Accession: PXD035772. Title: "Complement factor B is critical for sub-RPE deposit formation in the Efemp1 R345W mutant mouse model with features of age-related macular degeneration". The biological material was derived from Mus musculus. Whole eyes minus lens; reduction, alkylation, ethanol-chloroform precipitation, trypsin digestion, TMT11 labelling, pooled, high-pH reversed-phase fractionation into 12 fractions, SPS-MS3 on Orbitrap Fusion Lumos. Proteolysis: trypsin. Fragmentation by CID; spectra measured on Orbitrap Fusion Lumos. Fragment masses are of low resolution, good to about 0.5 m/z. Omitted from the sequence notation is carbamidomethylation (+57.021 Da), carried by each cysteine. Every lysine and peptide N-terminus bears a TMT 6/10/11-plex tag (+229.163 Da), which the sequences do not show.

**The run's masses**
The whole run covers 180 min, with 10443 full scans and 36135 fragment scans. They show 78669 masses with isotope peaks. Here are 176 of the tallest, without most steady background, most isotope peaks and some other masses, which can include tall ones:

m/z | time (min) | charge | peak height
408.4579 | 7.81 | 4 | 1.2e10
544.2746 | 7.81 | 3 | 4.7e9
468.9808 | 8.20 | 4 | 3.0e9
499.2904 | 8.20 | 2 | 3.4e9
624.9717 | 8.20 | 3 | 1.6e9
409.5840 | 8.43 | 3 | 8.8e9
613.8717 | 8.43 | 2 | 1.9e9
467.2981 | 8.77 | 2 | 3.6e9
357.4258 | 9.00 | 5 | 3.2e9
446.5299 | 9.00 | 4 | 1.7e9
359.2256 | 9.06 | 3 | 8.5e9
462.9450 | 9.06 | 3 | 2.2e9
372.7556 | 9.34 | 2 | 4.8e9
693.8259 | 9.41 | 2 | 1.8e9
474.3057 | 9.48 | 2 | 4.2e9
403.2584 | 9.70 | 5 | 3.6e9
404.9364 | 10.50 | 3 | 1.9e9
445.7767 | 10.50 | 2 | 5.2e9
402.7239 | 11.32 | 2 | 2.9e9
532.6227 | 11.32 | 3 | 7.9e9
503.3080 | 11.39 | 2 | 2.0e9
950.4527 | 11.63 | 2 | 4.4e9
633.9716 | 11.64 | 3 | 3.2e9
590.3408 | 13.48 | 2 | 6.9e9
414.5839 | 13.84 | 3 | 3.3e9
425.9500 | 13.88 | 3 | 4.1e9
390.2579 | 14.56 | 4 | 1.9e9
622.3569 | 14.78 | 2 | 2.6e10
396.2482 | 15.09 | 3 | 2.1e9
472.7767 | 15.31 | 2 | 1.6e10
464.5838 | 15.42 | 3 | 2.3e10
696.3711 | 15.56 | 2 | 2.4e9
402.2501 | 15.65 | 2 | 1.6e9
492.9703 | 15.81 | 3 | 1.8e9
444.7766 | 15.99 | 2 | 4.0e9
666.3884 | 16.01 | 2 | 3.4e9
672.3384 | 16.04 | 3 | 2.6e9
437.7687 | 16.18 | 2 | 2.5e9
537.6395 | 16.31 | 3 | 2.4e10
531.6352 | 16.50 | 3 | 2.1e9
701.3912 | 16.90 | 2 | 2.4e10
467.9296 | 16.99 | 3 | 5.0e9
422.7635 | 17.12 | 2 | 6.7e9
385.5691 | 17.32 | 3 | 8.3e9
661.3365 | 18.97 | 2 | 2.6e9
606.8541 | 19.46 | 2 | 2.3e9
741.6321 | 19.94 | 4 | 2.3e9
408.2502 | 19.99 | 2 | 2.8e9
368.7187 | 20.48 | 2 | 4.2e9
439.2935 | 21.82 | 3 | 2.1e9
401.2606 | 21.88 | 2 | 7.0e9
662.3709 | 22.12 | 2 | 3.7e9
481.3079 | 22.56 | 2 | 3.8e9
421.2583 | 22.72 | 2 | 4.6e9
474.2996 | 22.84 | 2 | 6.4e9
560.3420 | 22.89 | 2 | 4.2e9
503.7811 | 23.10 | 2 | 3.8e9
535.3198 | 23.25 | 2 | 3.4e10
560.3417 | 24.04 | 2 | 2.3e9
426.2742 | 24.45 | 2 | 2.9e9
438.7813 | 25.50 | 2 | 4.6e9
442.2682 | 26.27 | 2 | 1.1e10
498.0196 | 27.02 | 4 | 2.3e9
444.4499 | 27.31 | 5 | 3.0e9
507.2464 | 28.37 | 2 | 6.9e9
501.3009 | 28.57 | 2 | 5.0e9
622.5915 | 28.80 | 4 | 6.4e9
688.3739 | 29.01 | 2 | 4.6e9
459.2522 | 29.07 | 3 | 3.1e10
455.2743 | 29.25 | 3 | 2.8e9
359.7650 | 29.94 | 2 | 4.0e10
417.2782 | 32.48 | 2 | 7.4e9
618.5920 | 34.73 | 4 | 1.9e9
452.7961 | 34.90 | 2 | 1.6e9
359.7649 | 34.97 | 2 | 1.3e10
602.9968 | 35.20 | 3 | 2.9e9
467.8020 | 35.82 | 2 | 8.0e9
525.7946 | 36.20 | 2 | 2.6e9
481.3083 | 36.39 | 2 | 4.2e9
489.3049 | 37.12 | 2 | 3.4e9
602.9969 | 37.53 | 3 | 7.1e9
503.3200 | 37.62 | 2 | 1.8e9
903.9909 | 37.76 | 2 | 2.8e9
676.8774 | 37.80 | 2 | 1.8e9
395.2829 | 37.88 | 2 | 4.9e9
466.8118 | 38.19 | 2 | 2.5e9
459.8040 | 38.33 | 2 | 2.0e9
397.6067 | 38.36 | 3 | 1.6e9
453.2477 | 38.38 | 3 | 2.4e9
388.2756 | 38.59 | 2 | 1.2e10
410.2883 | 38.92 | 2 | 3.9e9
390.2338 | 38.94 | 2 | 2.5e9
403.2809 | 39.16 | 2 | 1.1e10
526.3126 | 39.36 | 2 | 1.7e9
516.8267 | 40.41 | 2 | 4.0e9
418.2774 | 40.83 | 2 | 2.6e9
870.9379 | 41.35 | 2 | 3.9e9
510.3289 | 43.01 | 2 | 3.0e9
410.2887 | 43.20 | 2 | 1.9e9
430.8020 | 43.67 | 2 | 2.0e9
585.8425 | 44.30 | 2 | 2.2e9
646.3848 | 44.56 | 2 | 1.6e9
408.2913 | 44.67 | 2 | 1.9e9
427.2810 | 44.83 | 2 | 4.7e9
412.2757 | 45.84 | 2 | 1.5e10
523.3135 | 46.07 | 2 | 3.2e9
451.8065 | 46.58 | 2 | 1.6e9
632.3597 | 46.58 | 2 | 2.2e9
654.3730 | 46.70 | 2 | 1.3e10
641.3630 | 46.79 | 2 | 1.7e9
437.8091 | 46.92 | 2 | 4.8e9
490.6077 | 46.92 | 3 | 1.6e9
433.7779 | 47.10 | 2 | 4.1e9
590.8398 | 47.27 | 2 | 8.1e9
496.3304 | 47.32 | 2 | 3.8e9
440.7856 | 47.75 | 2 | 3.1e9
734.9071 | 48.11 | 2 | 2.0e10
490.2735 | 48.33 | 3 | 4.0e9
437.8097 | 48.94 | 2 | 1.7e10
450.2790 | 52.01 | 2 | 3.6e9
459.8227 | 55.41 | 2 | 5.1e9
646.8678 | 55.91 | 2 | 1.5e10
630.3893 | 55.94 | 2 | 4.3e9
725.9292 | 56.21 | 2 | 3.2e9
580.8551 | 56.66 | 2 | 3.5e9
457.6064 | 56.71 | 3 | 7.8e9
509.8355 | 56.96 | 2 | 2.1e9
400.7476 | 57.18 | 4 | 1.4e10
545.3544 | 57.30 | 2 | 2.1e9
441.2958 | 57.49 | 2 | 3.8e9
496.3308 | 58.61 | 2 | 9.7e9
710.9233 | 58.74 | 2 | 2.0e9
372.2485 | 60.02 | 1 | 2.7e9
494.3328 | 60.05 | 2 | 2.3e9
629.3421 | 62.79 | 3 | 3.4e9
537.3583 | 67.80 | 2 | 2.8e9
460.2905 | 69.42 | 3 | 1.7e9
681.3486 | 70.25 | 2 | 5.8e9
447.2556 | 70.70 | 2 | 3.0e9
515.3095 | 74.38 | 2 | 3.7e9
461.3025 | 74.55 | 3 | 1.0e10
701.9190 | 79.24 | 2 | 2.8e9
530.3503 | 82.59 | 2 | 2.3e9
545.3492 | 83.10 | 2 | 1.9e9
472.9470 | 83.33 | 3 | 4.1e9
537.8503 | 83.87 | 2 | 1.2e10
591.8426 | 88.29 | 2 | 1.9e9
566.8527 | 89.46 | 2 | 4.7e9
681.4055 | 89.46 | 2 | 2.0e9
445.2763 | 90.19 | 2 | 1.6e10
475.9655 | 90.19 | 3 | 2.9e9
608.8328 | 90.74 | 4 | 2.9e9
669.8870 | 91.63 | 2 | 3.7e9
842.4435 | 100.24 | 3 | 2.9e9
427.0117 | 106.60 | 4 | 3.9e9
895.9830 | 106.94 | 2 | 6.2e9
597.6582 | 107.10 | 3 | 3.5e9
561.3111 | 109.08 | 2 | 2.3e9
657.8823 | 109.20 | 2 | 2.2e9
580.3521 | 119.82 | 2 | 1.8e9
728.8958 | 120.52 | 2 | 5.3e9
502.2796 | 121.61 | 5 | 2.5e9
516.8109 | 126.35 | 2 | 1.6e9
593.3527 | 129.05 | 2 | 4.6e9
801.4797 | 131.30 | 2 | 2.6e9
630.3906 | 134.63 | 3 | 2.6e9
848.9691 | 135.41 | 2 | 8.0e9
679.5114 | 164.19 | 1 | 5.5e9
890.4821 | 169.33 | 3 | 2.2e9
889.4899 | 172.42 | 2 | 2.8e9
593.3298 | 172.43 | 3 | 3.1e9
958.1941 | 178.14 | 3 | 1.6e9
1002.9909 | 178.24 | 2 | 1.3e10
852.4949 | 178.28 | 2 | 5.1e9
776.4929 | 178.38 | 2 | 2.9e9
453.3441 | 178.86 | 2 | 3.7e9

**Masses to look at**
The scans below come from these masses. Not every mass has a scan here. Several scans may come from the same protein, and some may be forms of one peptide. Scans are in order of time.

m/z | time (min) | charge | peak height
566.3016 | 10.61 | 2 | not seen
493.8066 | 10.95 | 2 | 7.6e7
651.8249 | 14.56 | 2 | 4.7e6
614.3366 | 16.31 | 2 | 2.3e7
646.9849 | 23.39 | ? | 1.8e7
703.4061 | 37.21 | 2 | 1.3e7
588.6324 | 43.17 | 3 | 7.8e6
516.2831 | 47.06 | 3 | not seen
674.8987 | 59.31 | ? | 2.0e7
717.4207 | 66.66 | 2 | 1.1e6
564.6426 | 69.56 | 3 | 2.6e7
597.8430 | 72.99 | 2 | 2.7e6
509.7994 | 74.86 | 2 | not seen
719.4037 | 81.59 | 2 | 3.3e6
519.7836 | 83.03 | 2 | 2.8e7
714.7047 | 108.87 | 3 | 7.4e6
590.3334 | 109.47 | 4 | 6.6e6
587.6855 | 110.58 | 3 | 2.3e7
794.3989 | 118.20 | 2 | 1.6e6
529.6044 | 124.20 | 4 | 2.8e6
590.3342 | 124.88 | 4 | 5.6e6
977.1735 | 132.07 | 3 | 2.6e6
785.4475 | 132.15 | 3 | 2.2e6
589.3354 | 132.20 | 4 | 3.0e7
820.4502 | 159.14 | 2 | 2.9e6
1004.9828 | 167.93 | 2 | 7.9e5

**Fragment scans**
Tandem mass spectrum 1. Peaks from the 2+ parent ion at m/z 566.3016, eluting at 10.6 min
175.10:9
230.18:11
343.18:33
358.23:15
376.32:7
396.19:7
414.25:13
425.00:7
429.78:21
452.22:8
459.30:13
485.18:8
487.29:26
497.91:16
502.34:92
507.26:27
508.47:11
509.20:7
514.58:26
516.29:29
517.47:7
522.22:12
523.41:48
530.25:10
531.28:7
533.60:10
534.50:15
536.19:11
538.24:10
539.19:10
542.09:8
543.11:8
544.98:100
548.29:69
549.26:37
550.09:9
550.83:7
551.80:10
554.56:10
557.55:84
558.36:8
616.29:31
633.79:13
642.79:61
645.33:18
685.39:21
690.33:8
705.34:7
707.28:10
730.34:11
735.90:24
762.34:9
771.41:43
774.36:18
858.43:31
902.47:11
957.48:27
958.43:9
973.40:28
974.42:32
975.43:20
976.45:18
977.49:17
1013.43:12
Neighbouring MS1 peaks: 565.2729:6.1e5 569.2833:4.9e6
Likeliest peptide: QEENQVR (99%)
Ion assignments:
y1+ 175.10
y4+ 516.29
y5+ 645.33
y6+ 774.36
b1+ 358.23
b2+ 487.29
b3+ 616.29
b4+ 730.34
b5+ 858.43
b6+ 957.48
a2+ 459.30
p-H2O++ 557.55
y4+ isotope 517.47
b6+ isotope 958.43

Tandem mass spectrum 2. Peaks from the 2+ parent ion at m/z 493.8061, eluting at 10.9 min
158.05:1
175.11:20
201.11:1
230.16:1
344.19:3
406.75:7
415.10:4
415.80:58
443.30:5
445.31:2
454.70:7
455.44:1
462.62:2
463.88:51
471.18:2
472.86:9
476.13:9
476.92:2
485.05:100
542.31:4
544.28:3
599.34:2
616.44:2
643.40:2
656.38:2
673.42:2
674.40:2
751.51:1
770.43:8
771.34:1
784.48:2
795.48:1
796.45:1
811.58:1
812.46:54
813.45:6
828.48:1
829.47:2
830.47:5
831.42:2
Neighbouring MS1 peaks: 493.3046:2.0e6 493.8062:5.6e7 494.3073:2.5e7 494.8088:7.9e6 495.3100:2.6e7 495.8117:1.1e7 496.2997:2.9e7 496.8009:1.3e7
Likeliest peptide: NVVGGRR (99%)
Ion assignments:
y1+ 175.11
y4+ 445.31
y5+ 544.28
y6+ 643.40
b1+ 344.19
b2+ 443.30
b3+ 542.31
b4+ 599.34
b5+ 656.38
b6+ 812.46
b6++ 406.75
a6+ 784.48
p-H2O++ 485.05
b6+ isotope 813.45

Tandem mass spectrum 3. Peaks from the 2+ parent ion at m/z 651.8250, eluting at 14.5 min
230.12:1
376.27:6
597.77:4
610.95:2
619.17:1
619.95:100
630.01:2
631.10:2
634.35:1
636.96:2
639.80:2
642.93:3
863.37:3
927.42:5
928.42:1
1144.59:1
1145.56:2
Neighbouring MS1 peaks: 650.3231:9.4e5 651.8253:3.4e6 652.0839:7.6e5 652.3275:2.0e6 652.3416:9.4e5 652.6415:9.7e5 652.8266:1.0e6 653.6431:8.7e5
Likeliest peptide: TM[+15.9949]SCSDK (60%)
Ion assignments:
y1+ 376.27
b6+ 927.42
p-H2O++ 642.93
b6+ isotope 928.42

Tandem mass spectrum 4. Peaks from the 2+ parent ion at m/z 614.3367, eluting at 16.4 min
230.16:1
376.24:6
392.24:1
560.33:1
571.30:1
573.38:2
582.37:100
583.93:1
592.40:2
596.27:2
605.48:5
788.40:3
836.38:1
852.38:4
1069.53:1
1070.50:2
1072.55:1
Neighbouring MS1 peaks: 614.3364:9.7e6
Likeliest peptide: TSTAM[+15.9949]DK (60%)
Ion assignments:
y1+ 376.24
b6+ 852.38
p-H2O++ 605.48

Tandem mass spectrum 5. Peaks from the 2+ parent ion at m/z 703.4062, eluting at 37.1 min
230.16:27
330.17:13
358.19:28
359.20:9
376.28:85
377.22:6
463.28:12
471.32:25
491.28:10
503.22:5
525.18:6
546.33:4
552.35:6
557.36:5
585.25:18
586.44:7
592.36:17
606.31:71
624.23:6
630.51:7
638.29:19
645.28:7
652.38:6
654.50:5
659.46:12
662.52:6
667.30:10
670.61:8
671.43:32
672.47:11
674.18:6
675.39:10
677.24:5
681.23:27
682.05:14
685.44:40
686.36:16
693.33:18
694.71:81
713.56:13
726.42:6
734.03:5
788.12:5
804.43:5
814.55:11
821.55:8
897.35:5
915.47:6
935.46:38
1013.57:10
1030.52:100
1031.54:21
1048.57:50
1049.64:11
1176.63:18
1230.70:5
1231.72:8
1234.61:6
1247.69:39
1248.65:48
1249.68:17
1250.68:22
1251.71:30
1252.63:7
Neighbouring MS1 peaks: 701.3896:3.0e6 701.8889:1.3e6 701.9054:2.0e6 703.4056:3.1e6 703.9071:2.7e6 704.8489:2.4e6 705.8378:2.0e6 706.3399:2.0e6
Likeliest peptide: QLNQTTDK (99%)
Ion assignments:
y1+ 376.28
y2+ 491.28
y3+ 592.36
y4+ 693.33
y5+ 821.55
y6+ 935.46
y7+ 1048.57
b1+ 358.19
b2+ 471.32
b3+ 585.25
b5+ 814.55
b6+ 915.47
b7+ 1030.52
y4-H2O+ 675.39
y5-NH3+ 804.43
b6-H2O+ 897.35
b7-NH3+ 1013.57
a1+ 330.17
a3+ 557.36
p-H2O++ 694.71
y1+ isotope 377.22
b3+ isotope 586.44
y7+ isotope 1049.64

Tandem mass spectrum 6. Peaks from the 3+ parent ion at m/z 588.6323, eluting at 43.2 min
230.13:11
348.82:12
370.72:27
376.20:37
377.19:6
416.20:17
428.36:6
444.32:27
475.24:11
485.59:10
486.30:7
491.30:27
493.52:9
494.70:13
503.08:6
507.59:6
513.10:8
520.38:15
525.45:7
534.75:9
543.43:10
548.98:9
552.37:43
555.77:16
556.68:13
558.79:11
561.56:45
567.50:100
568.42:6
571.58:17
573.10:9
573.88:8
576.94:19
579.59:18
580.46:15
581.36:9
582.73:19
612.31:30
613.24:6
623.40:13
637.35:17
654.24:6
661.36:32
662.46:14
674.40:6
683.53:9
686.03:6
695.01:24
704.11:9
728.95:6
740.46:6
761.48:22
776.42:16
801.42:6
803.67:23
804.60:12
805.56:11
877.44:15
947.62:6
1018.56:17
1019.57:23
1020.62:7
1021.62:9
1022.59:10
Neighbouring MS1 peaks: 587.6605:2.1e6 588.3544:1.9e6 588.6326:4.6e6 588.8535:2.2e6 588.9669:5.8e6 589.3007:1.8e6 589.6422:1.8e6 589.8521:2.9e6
Likeliest peptide: NMHQM[+15.9949]TDGLDK (99%)
Ion assignments:
y1+ 376.20
y2+ 491.30
y4+ 661.36
y5+ 776.42
y6+ 877.44
y8++ 576.94
b2+ 475.24
b3+ 612.31
b4+ 740.46
b4++ 370.72
b5++ 444.32
b6++ 494.70
b7++ 552.37
b9++ 637.35
b10++ 695.01
b7-H2O++ 543.43
p-H2O+++ 582.73
y1+ isotope 377.19
b3+ isotope 613.24
y4+ isotope 662.46

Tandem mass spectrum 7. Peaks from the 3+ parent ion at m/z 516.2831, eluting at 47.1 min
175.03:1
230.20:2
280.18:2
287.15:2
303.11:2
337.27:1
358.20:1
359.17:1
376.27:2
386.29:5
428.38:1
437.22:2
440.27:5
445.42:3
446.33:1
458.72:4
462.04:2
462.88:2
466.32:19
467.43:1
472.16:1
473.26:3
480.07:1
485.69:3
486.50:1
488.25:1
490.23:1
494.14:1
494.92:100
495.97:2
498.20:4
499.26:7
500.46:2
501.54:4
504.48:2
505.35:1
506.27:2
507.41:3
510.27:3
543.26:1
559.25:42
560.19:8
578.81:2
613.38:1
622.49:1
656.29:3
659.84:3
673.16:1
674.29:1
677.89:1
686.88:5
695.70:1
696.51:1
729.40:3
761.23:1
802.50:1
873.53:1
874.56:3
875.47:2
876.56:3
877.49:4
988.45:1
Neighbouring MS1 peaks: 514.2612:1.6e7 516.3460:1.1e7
Likeliest peptide: RLSSLSDPASER (99%)
Ion assignments:
y4+ 462.04
y5+ 559.25
y8+ 874.56
b1+ 386.29
b2+ 499.26
b7++ 494.92
b11++ 686.88
b2+ isotope 500.46
y5+ isotope 560.19

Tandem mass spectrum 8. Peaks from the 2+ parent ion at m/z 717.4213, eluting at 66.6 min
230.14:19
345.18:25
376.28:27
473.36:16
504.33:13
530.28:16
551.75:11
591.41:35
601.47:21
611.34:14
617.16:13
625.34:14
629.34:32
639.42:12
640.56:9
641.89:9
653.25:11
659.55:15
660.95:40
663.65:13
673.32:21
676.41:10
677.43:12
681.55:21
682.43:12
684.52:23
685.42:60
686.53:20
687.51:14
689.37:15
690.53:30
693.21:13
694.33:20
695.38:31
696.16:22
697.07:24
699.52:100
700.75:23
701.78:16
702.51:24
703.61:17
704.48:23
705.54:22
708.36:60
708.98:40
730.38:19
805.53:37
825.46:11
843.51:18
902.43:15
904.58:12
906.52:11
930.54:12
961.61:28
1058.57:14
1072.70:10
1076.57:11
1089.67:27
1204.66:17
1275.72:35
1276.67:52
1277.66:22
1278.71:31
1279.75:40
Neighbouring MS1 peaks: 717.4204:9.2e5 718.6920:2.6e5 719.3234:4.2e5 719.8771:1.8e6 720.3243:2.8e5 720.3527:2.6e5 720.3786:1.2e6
Likeliest peptide: DQGVTLSQK (99%)
Ion assignments:
y1+ 376.28
y2+ 504.33
y3+ 591.41
y4+ 704.48
y5+ 805.53
y6+ 904.58
y7+ 961.61
y8+ 1089.67
b1+ 345.18
b2+ 473.36
b3+ 530.28
b4+ 629.34
b5+ 730.38
b6+ 843.51
b7+ 930.54
b8+ 1058.57
b4-H2O+ 611.34
b6-H2O+ 825.46
p-H2O++ 708.36

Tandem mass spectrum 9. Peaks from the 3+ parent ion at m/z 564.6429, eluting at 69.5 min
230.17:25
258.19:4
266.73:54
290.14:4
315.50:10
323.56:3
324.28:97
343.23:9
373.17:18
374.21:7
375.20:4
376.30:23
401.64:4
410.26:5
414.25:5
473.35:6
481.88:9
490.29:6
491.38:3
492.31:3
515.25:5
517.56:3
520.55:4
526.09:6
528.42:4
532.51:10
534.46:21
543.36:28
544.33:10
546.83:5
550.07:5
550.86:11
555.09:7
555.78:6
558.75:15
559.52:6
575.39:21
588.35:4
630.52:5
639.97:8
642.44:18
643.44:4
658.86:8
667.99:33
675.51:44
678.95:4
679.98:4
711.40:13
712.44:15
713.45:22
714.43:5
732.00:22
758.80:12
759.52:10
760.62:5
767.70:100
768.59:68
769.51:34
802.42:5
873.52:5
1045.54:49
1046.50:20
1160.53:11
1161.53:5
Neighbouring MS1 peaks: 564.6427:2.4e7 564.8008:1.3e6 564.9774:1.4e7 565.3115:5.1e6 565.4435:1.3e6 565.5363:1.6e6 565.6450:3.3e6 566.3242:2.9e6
Likeliest peptide: LAEVACGDDRK (99%)
Ion assignments:
y1+ 376.30
y2+ 532.51
y2++ 266.73
y3++ 324.28
y5++ 410.26
y6++ 490.29
y8++ 575.39
y9++ 639.97
y10++ 675.51
b1+ 343.23
b2+ 414.25
b3+ 543.36
b4+ 642.44
b5+ 713.45
b6+ 873.52
b8+ 1045.54
b9+ 1160.53
b10++ 658.86
y5-NH3+ 802.42
p-H2O+++ 558.75
b3+ isotope 544.33
b4+ isotope 643.44
b5+ isotope 714.43
b8+ isotope 1046.50
b9+ isotope 1161.53

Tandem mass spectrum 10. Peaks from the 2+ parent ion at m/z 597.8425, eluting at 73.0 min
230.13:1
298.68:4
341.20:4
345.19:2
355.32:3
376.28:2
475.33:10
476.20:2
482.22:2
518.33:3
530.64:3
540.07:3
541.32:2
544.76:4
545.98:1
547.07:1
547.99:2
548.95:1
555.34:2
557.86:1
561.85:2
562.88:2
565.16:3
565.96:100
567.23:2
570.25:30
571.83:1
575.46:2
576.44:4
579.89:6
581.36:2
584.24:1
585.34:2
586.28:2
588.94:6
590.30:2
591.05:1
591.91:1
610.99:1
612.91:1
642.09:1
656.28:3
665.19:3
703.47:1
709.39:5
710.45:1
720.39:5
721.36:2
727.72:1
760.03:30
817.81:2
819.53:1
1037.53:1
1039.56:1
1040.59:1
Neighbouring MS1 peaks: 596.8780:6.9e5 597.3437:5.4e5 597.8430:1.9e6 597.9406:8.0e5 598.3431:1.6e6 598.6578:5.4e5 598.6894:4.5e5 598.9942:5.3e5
Likeliest peptide: unidentified

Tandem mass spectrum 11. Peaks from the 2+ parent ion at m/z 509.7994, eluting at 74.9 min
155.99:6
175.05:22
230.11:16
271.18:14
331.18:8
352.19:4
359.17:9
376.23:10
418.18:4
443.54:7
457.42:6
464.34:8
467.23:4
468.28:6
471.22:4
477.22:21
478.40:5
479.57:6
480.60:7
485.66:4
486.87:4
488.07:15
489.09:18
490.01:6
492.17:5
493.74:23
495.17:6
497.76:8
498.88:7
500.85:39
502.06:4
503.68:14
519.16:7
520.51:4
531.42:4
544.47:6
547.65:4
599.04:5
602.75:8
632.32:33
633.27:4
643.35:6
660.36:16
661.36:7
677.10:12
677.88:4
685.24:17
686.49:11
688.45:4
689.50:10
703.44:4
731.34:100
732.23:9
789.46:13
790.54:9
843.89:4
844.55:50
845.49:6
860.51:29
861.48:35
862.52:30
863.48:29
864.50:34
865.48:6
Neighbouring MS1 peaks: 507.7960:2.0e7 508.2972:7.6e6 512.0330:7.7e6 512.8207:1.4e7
Likeliest peptide: MGLEALR (25%); AVMEALR (20%); PGM[+15.9949]TVIR (10%); GPM[+15.9949]TVLR (5%)
More than one sequence is compatible with the scan.
Ion assignments under the best match:
y1+ 175.05
y3+ 359.17
b2+ 418.18
b4+ 660.36
b5+ 731.34
b6+ 844.55
y2-NH3+ 271.18
y4-NH3+ 471.22
a4+ 632.32
p-H2O++ 500.85
b4+ isotope 661.36
b5+ isotope 732.23
b6+ isotope 845.49

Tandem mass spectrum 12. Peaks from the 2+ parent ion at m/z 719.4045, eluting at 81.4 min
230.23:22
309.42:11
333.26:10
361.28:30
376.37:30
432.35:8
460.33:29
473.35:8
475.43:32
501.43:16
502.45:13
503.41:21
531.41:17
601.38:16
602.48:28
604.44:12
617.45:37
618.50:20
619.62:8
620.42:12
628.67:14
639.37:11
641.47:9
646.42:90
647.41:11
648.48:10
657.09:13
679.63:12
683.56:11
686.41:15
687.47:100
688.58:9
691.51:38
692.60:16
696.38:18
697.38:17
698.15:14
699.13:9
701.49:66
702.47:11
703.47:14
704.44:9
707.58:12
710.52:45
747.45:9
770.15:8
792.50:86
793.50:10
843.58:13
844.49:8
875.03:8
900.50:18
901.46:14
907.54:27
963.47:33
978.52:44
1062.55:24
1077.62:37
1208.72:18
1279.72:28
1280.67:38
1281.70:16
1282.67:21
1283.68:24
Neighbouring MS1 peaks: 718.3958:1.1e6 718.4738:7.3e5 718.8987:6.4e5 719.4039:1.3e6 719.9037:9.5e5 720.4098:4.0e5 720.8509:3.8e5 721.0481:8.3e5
Likeliest peptide: MVADTSEVK (99%)
Ion assignments:
y1+ 376.37
y2+ 475.43
y3+ 604.44
y4+ 691.51
y5+ 792.50
y6+ 907.54
y7+ 978.52
y8+ 1077.62
b1+ 361.28
b2+ 460.33
b3+ 531.41
b4+ 646.42
b5+ 747.45
b7+ 963.47
b8+ 1062.55
a1+ 333.26
a2+ 432.35
a3+ 503.41
p-H2O++ 710.52
b4+ isotope 647.41
y4+ isotope 692.60
y5+ isotope 793.50

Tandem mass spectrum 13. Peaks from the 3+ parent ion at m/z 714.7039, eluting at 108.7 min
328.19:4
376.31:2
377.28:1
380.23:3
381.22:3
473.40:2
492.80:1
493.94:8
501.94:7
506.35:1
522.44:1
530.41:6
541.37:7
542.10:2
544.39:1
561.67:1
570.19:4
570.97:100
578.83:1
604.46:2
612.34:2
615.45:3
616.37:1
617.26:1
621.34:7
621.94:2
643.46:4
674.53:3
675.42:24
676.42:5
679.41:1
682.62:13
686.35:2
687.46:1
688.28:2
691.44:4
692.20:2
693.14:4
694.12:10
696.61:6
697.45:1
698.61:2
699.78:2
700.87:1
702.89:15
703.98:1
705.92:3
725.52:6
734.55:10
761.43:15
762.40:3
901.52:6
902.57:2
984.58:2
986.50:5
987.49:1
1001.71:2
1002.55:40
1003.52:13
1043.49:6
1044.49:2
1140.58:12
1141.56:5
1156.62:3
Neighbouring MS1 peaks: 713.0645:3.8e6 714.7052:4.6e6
Likeliest peptide: VQFAPETPGPQPSAETTR (99%)
Ion assignments:
y7+ 761.43
y9+ 986.50
y9++ 493.94
y10+ 1043.49
y11+ 1140.58
y11++ 570.97
y12++ 621.34
y14++ 734.55
b4+ 675.42
b6+ 901.52
b7+ 1002.55
b9+ 1156.62
b11++ 691.44
b11-H2O++ 682.62
b4+ isotope 676.42
y7+ isotope 762.40
b6+ isotope 902.57
y9+ isotope 987.49
b7+ isotope 1003.52
y10+ isotope 1044.49
y11+ isotope 1141.56

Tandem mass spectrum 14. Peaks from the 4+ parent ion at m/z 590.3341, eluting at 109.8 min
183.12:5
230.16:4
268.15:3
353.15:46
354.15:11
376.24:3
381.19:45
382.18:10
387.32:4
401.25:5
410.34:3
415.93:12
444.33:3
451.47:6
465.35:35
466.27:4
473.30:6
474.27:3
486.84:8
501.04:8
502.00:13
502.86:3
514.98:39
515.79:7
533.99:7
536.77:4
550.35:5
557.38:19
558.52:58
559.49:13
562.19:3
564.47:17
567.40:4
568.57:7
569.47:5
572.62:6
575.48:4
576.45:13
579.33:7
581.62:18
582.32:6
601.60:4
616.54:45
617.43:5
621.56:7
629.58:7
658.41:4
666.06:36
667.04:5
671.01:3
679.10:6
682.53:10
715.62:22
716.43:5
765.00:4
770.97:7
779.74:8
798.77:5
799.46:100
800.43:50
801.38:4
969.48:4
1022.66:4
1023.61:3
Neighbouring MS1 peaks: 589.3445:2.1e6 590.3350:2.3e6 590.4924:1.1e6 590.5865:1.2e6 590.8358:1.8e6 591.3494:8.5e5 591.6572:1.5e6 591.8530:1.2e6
Likeliest peptide: HW[+3.9949]PFQVVNDGDKPK (85%)
Ion assignments:
y1+ 376.24
y3++ 415.93
y5++ 502.00
y7++ 616.54
y8++ 666.06
y9++ 715.62
b2+ 557.38
b5++ 465.35
b6++ 514.98
b7++ 564.47
b8++ 621.56
b11++ 765.00

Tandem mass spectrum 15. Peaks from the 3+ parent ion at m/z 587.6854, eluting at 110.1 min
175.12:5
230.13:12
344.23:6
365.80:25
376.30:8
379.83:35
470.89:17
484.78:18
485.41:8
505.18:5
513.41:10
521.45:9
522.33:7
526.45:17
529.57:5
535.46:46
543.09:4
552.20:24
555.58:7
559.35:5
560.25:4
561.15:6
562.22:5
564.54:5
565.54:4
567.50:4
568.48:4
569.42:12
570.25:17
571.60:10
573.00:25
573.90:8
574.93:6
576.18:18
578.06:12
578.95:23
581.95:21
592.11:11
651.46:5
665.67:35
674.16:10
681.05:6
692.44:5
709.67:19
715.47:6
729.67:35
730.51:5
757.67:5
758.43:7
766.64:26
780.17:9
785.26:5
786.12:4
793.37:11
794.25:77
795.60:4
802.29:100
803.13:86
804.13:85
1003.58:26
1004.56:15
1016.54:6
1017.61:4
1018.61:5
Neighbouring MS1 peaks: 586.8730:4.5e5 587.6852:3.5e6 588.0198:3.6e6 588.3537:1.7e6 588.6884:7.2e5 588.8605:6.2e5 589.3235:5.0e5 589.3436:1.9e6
Likeliest peptide: NGKPITIFQER (99%)
Ion assignments:
y1+ 175.12
y5+ 692.44
y6+ 793.37
y8+ 1003.58
y9++ 681.05
y10++ 709.67
b1+ 344.23
b3+ 758.43
b3++ 379.83
b5++ 484.78
b6++ 535.46
b7++ 592.11
b8++ 665.67
b9++ 729.67
b10++ 794.25
b6-H2O++ 526.45
p-H2O+++ 581.95
y8+ isotope 1004.56

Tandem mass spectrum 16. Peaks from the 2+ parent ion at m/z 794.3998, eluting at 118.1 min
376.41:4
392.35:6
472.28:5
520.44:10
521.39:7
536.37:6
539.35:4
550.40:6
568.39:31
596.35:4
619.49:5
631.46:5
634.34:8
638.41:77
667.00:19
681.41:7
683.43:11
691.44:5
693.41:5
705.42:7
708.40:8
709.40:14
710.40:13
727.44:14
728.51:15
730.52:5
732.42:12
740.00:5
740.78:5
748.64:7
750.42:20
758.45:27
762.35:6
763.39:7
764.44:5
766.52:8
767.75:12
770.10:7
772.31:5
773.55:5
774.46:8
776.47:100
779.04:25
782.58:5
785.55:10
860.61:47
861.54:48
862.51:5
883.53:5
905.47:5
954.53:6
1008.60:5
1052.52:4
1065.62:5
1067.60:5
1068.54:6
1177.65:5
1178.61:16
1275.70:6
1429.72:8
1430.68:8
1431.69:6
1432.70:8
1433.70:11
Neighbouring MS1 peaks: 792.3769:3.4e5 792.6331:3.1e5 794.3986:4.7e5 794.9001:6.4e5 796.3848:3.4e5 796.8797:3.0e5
Likeliest peptide: DCEASIFCK (90%)
Ion assignments:
y1+ 376.41
y2+ 536.37
y3+ 683.43
y5+ 883.53
y6+ 954.53
b3+ 634.34
b4+ 705.42
b6+ 905.47
b7+ 1052.52
y7-H2O+ 1065.62
b5-H2O+ 774.46
p-H2O++ 785.55

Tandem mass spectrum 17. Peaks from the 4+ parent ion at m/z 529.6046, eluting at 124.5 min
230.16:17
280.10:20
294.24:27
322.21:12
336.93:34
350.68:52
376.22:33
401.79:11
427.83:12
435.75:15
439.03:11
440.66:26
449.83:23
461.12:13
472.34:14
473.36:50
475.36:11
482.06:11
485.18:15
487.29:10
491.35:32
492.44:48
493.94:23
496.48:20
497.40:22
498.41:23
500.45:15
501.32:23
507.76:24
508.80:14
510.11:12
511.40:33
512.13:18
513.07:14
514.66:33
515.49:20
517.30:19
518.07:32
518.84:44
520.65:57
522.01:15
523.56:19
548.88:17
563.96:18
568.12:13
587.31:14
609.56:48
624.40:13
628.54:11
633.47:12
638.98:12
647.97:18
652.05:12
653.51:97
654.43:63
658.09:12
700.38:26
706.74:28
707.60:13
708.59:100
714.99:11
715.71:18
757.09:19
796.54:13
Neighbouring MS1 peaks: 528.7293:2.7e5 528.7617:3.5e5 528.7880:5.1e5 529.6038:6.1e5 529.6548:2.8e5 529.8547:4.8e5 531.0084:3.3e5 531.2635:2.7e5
Likeliest peptide: KIPTPAPRPLLPK (95%)
Ion assignments:
y1+ 376.22
y2+ 473.36
y5+ 796.54
y9++ 609.56
y11++ 708.59
b1+ 587.31
b2+ 700.38
b4++ 449.83
b5++ 498.41

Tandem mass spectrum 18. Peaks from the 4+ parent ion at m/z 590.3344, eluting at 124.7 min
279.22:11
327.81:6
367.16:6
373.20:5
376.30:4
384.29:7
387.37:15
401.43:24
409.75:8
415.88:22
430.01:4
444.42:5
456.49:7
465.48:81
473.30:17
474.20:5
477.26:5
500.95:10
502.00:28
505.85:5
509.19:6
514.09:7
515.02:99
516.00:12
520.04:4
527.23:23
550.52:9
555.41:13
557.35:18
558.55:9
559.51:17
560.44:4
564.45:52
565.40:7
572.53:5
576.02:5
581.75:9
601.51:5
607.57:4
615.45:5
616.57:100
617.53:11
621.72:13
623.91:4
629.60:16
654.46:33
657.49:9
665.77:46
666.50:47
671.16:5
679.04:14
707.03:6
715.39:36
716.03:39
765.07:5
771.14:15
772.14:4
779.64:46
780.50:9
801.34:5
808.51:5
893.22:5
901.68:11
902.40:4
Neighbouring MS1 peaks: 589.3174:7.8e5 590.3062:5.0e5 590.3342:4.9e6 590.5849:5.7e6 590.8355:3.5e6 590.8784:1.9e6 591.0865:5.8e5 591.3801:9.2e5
Same precursor as scan 14, but 15 min later. The peaks in common include that scan's b8++, b11++, y1+, y3++, y5++, y7++, y8++ and y9++.
Likeliest peptide: HW[+3.9949]PFQVVNDGDKPK (90%)
Ion assignments:
y1+ 376.30
y2+ 473.30
y3++ 415.88
y5++ 502.00
y6++ 559.51
y7++ 616.57
y8++ 665.77
y9++ 715.39
y10++ 779.64
y12++ 901.68
b1+ 367.16
b2+ 557.35
b2++ 279.22
b3+ 654.46
b4+ 801.34
b4++ 401.43
b5++ 465.48
b6++ 515.02
b7++ 564.45
b8++ 621.72
b9++ 679.04
b11++ 765.07
b12+++ 629.60
b7-H2O++ 555.41
y2+ isotope 474.20

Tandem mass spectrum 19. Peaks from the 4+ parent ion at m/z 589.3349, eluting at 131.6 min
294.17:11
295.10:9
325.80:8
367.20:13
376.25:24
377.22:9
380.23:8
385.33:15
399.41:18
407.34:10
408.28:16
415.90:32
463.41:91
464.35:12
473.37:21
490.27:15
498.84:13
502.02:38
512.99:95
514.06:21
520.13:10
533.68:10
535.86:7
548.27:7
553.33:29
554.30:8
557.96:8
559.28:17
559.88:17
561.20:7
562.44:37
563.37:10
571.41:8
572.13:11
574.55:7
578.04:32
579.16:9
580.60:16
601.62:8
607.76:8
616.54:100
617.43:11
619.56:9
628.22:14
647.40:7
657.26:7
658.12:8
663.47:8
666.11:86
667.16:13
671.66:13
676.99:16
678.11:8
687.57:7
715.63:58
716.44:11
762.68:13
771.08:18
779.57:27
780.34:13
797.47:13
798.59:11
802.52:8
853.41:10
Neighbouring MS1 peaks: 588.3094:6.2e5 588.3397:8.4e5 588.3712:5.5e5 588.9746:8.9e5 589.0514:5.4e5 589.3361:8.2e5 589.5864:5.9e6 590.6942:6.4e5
Against scan 14, the neutral mass is about 4.00 Da lighter. Shared peaks include scan 14's y1+, y3++, y5++, y7++, y8++ and y9++. Shifted by that mass, divided by the ion's charge: scan 14's b2+ to 553.33, b5++ to 463.41, b6++ to 512.99, b7++ to 562.44, b8++ to 619.56.
Likeliest peptide: HWPFQVVNDGDKPK (99%)
Ion assignments:
y1+ 376.25
y2+ 473.37
y3++ 415.90
y5++ 502.02
y7++ 616.54
y8++ 666.11
y9++ 715.63
b1+ 367.20
b2+ 553.33
b3++ 325.80
b4+ 797.47
b4++ 399.41
b5++ 463.41
b6++ 512.99
b7++ 562.44
b8++ 619.56
b9++ 676.99
y10++ or b4-H2O+ 779.57
b2+ isotope 554.30

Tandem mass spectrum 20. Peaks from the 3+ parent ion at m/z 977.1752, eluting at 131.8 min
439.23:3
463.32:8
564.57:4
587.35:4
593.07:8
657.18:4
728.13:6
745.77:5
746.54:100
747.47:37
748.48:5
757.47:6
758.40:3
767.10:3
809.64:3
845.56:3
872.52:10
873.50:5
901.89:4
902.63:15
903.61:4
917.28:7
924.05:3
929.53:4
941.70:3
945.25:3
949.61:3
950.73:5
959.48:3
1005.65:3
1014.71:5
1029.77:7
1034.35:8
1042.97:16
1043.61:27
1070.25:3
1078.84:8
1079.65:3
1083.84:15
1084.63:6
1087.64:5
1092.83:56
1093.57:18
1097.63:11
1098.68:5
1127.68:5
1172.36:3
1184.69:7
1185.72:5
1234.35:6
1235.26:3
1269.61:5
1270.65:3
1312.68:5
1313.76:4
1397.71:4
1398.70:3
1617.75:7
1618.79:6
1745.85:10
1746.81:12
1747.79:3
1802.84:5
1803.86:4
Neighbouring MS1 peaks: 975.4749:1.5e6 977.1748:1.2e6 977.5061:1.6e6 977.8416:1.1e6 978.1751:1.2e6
Likeliest peptide: GATGAGLDGPAGDQGYQGPQGVP[+15.9949]GISK (70%)
Ion assignments:
y2+ 463.32
y5+ 746.54
y6+ 845.56
y7+ 902.63
y9+ 1127.68
y10+ 1184.69
y10++ 593.07
y11+ 1312.68
y13++ 767.10
y19++ 1029.77
y22++ 1172.36
b5+ 587.35
b7+ 757.47
b8+ 872.52
b9+ 929.53
b11+ 1097.63
b13+ 1269.61
b14+ 1397.71
b15++ 728.13
b16+ 1617.75
b16++ 809.64
b17+ 1745.85
b18+ 1802.84
b18++ 901.89
b19++ 950.73
b20++ 1014.71
b21++ 1042.97
b22++ 1092.83
b25++ 1234.35
y20-NH3++ 1078.84
b20-H2O++ 1005.65
b21-H2O++ 1034.35
b22-H2O++ 1083.84
y5+ isotope 747.47
b7+ isotope 758.40
y7+ isotope 903.61
b11+ isotope 1098.68
y10+ isotope 1185.72
b13+ isotope 1270.65
y11+ isotope 1313.76
b14+ isotope 1398.70
b16+ isotope 1618.79
b17+ isotope 1746.81
b18+ isotope 1803.86

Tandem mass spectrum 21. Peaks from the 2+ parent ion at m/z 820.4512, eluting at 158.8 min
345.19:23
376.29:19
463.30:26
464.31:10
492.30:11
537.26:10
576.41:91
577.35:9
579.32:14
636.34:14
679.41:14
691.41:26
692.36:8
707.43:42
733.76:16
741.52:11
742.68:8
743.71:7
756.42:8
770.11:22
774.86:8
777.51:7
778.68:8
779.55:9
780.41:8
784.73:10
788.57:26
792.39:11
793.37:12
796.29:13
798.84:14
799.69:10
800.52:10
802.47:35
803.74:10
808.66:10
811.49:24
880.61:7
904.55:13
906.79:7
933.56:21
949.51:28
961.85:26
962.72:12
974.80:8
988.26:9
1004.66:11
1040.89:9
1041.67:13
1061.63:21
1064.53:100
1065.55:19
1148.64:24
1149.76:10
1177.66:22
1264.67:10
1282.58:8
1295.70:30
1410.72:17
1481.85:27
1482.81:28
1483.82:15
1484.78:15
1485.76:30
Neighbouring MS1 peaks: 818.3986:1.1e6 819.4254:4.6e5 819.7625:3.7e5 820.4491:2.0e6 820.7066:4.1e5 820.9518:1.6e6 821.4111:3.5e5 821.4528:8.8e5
Likeliest peptide: DFSGALEDISK (99%)
Ion assignments:
y1+ 376.29
y2+ 463.30
y3+ 576.41
y4+ 691.41
y6+ 933.56
y7+ 1004.66
y8+ 1061.63
y9+ 1148.64
y10+ 1295.70
b1+ 345.19
b2+ 492.30
b3+ 579.32
b4+ 636.34
b5+ 707.43
b7+ 949.51
b8+ 1064.53
b9+ 1177.66
b10+ 1264.67
b6-H2O+ 802.47
a5+ 679.41
p-H2O++ 811.49
y3+ isotope 577.35
y4+ isotope 692.36
b8+ isotope 1065.55
y9+ isotope 1149.76

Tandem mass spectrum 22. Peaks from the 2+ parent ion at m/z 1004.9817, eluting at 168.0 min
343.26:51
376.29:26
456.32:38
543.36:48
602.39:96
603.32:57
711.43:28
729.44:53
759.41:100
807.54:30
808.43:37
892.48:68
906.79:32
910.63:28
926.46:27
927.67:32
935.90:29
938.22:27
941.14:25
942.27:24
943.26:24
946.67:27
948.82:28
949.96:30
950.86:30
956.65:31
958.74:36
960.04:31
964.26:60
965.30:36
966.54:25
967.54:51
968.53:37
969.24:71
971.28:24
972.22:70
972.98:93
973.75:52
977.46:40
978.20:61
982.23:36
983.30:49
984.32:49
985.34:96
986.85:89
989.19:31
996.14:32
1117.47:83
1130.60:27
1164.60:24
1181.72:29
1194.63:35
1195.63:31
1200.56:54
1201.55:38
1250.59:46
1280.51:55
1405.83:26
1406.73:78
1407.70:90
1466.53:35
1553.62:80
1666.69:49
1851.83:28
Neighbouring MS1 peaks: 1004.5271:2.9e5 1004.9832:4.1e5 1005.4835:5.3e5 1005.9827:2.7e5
Likeliest peptide: LISWYDNEYGYSNR (99%)
Ion assignments:
y3+ 376.29
y6+ 759.41
y9+ 1117.47
y10+ 1280.51
y11+ 1466.53
y12+ 1553.62
y13+ 1666.69
b1+ 343.26
b2+ 456.32
b3+ 543.36
b4+ 729.44
b5+ 892.48
b8+ 1250.59
b4-H2O+ 711.43
p-H2O++ 996.14

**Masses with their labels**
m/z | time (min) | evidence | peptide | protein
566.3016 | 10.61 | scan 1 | QEENQVR | Rnf213
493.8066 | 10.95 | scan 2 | NVVGGRR | Ywhaq
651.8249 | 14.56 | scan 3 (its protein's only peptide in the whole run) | TM[+15.9949]SCSDK (uncertain) | Adarb1 (or a close relative), if the peptide is right (rests on one peptide)
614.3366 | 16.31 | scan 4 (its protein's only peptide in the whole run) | TSTAM[+15.9949]DK (uncertain) | Slc39a12, if the peptide is right (rests on one peptide)
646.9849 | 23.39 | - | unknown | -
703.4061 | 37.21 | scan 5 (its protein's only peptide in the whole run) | QLNQTTDK | Dst (rests on one peptide)
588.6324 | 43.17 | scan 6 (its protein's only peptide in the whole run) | NMHQM[+15.9949]TDGLDK | Slc6a1 (rests on one peptide)
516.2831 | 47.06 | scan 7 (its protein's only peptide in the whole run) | RLSSLSDPASER | Sorbs1 (rests on one peptide)
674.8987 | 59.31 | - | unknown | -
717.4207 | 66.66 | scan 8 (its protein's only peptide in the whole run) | DQGVTLSQK | Usp2 (rests on one peptide)
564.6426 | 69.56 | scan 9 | LAEVACGDDRK | Ywhaq
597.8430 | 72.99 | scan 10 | unknown | -
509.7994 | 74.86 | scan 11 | MGLEALR (only a guess) | -
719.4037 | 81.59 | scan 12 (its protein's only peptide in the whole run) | MVADTSEVK | Mab21l1 (rests on one peptide)
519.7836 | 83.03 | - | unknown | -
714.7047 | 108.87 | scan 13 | VQFAPETPGPQPSAETTR | Arrb2
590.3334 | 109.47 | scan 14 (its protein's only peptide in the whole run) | HW[+3.9949]PFQVVNDGDKPK | Hspa1a (or a close relative) (rests on one peptide)
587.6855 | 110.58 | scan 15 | NGKPITIFQER | Gapdh
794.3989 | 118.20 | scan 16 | DCEASIFCK | Rnf213
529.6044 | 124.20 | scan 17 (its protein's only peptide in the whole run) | KIPTPAPRPLLPK | Sh3d19 (rests on one peptide)
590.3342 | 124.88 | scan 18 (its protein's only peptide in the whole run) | HW[+3.9949]PFQVVNDGDKPK | Hspa1a (or a close relative) (rests on one peptide)
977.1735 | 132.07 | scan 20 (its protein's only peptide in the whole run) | GATGAGLDGPAGDQGYQGPQGVP[+15.9949]GISK (uncertain) | Col9a3, if the peptide is right (rests on one peptide)
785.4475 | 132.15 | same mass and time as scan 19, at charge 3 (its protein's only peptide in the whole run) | HWPFQVVNDGDKPK | Hspa1a (or a close relative) (rests on one peptide)
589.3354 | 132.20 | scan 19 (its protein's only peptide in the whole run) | HWPFQVVNDGDKPK | Hspa1a (or a close relative) (rests on one peptide)
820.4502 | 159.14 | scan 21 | DFSGALEDISK | Got2
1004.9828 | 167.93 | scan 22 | LISWYDNEYGYSNR | Gapdh

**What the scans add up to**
- Scans 1 and 16: 2 peptides of E3 ubiquitin-protein ligase RNF213 (Rnf213, E9Q555). These scans cover residues 2189-2197 and 3538-3544 of its 5148 residues.
- Scans 2 and 9: 2 peptides of 14-3-3 protein theta (Ywhaq, P68254). These scans cover residues 50-56 and 129-139 of its 245 residues.
- Scans 15 and 22: 2 peptides of Glyceraldehyde-3-phosphate dehydrogenase (Gapdh, P16858). These scans cover residues 68-78 and 308-321 of its 333 residues.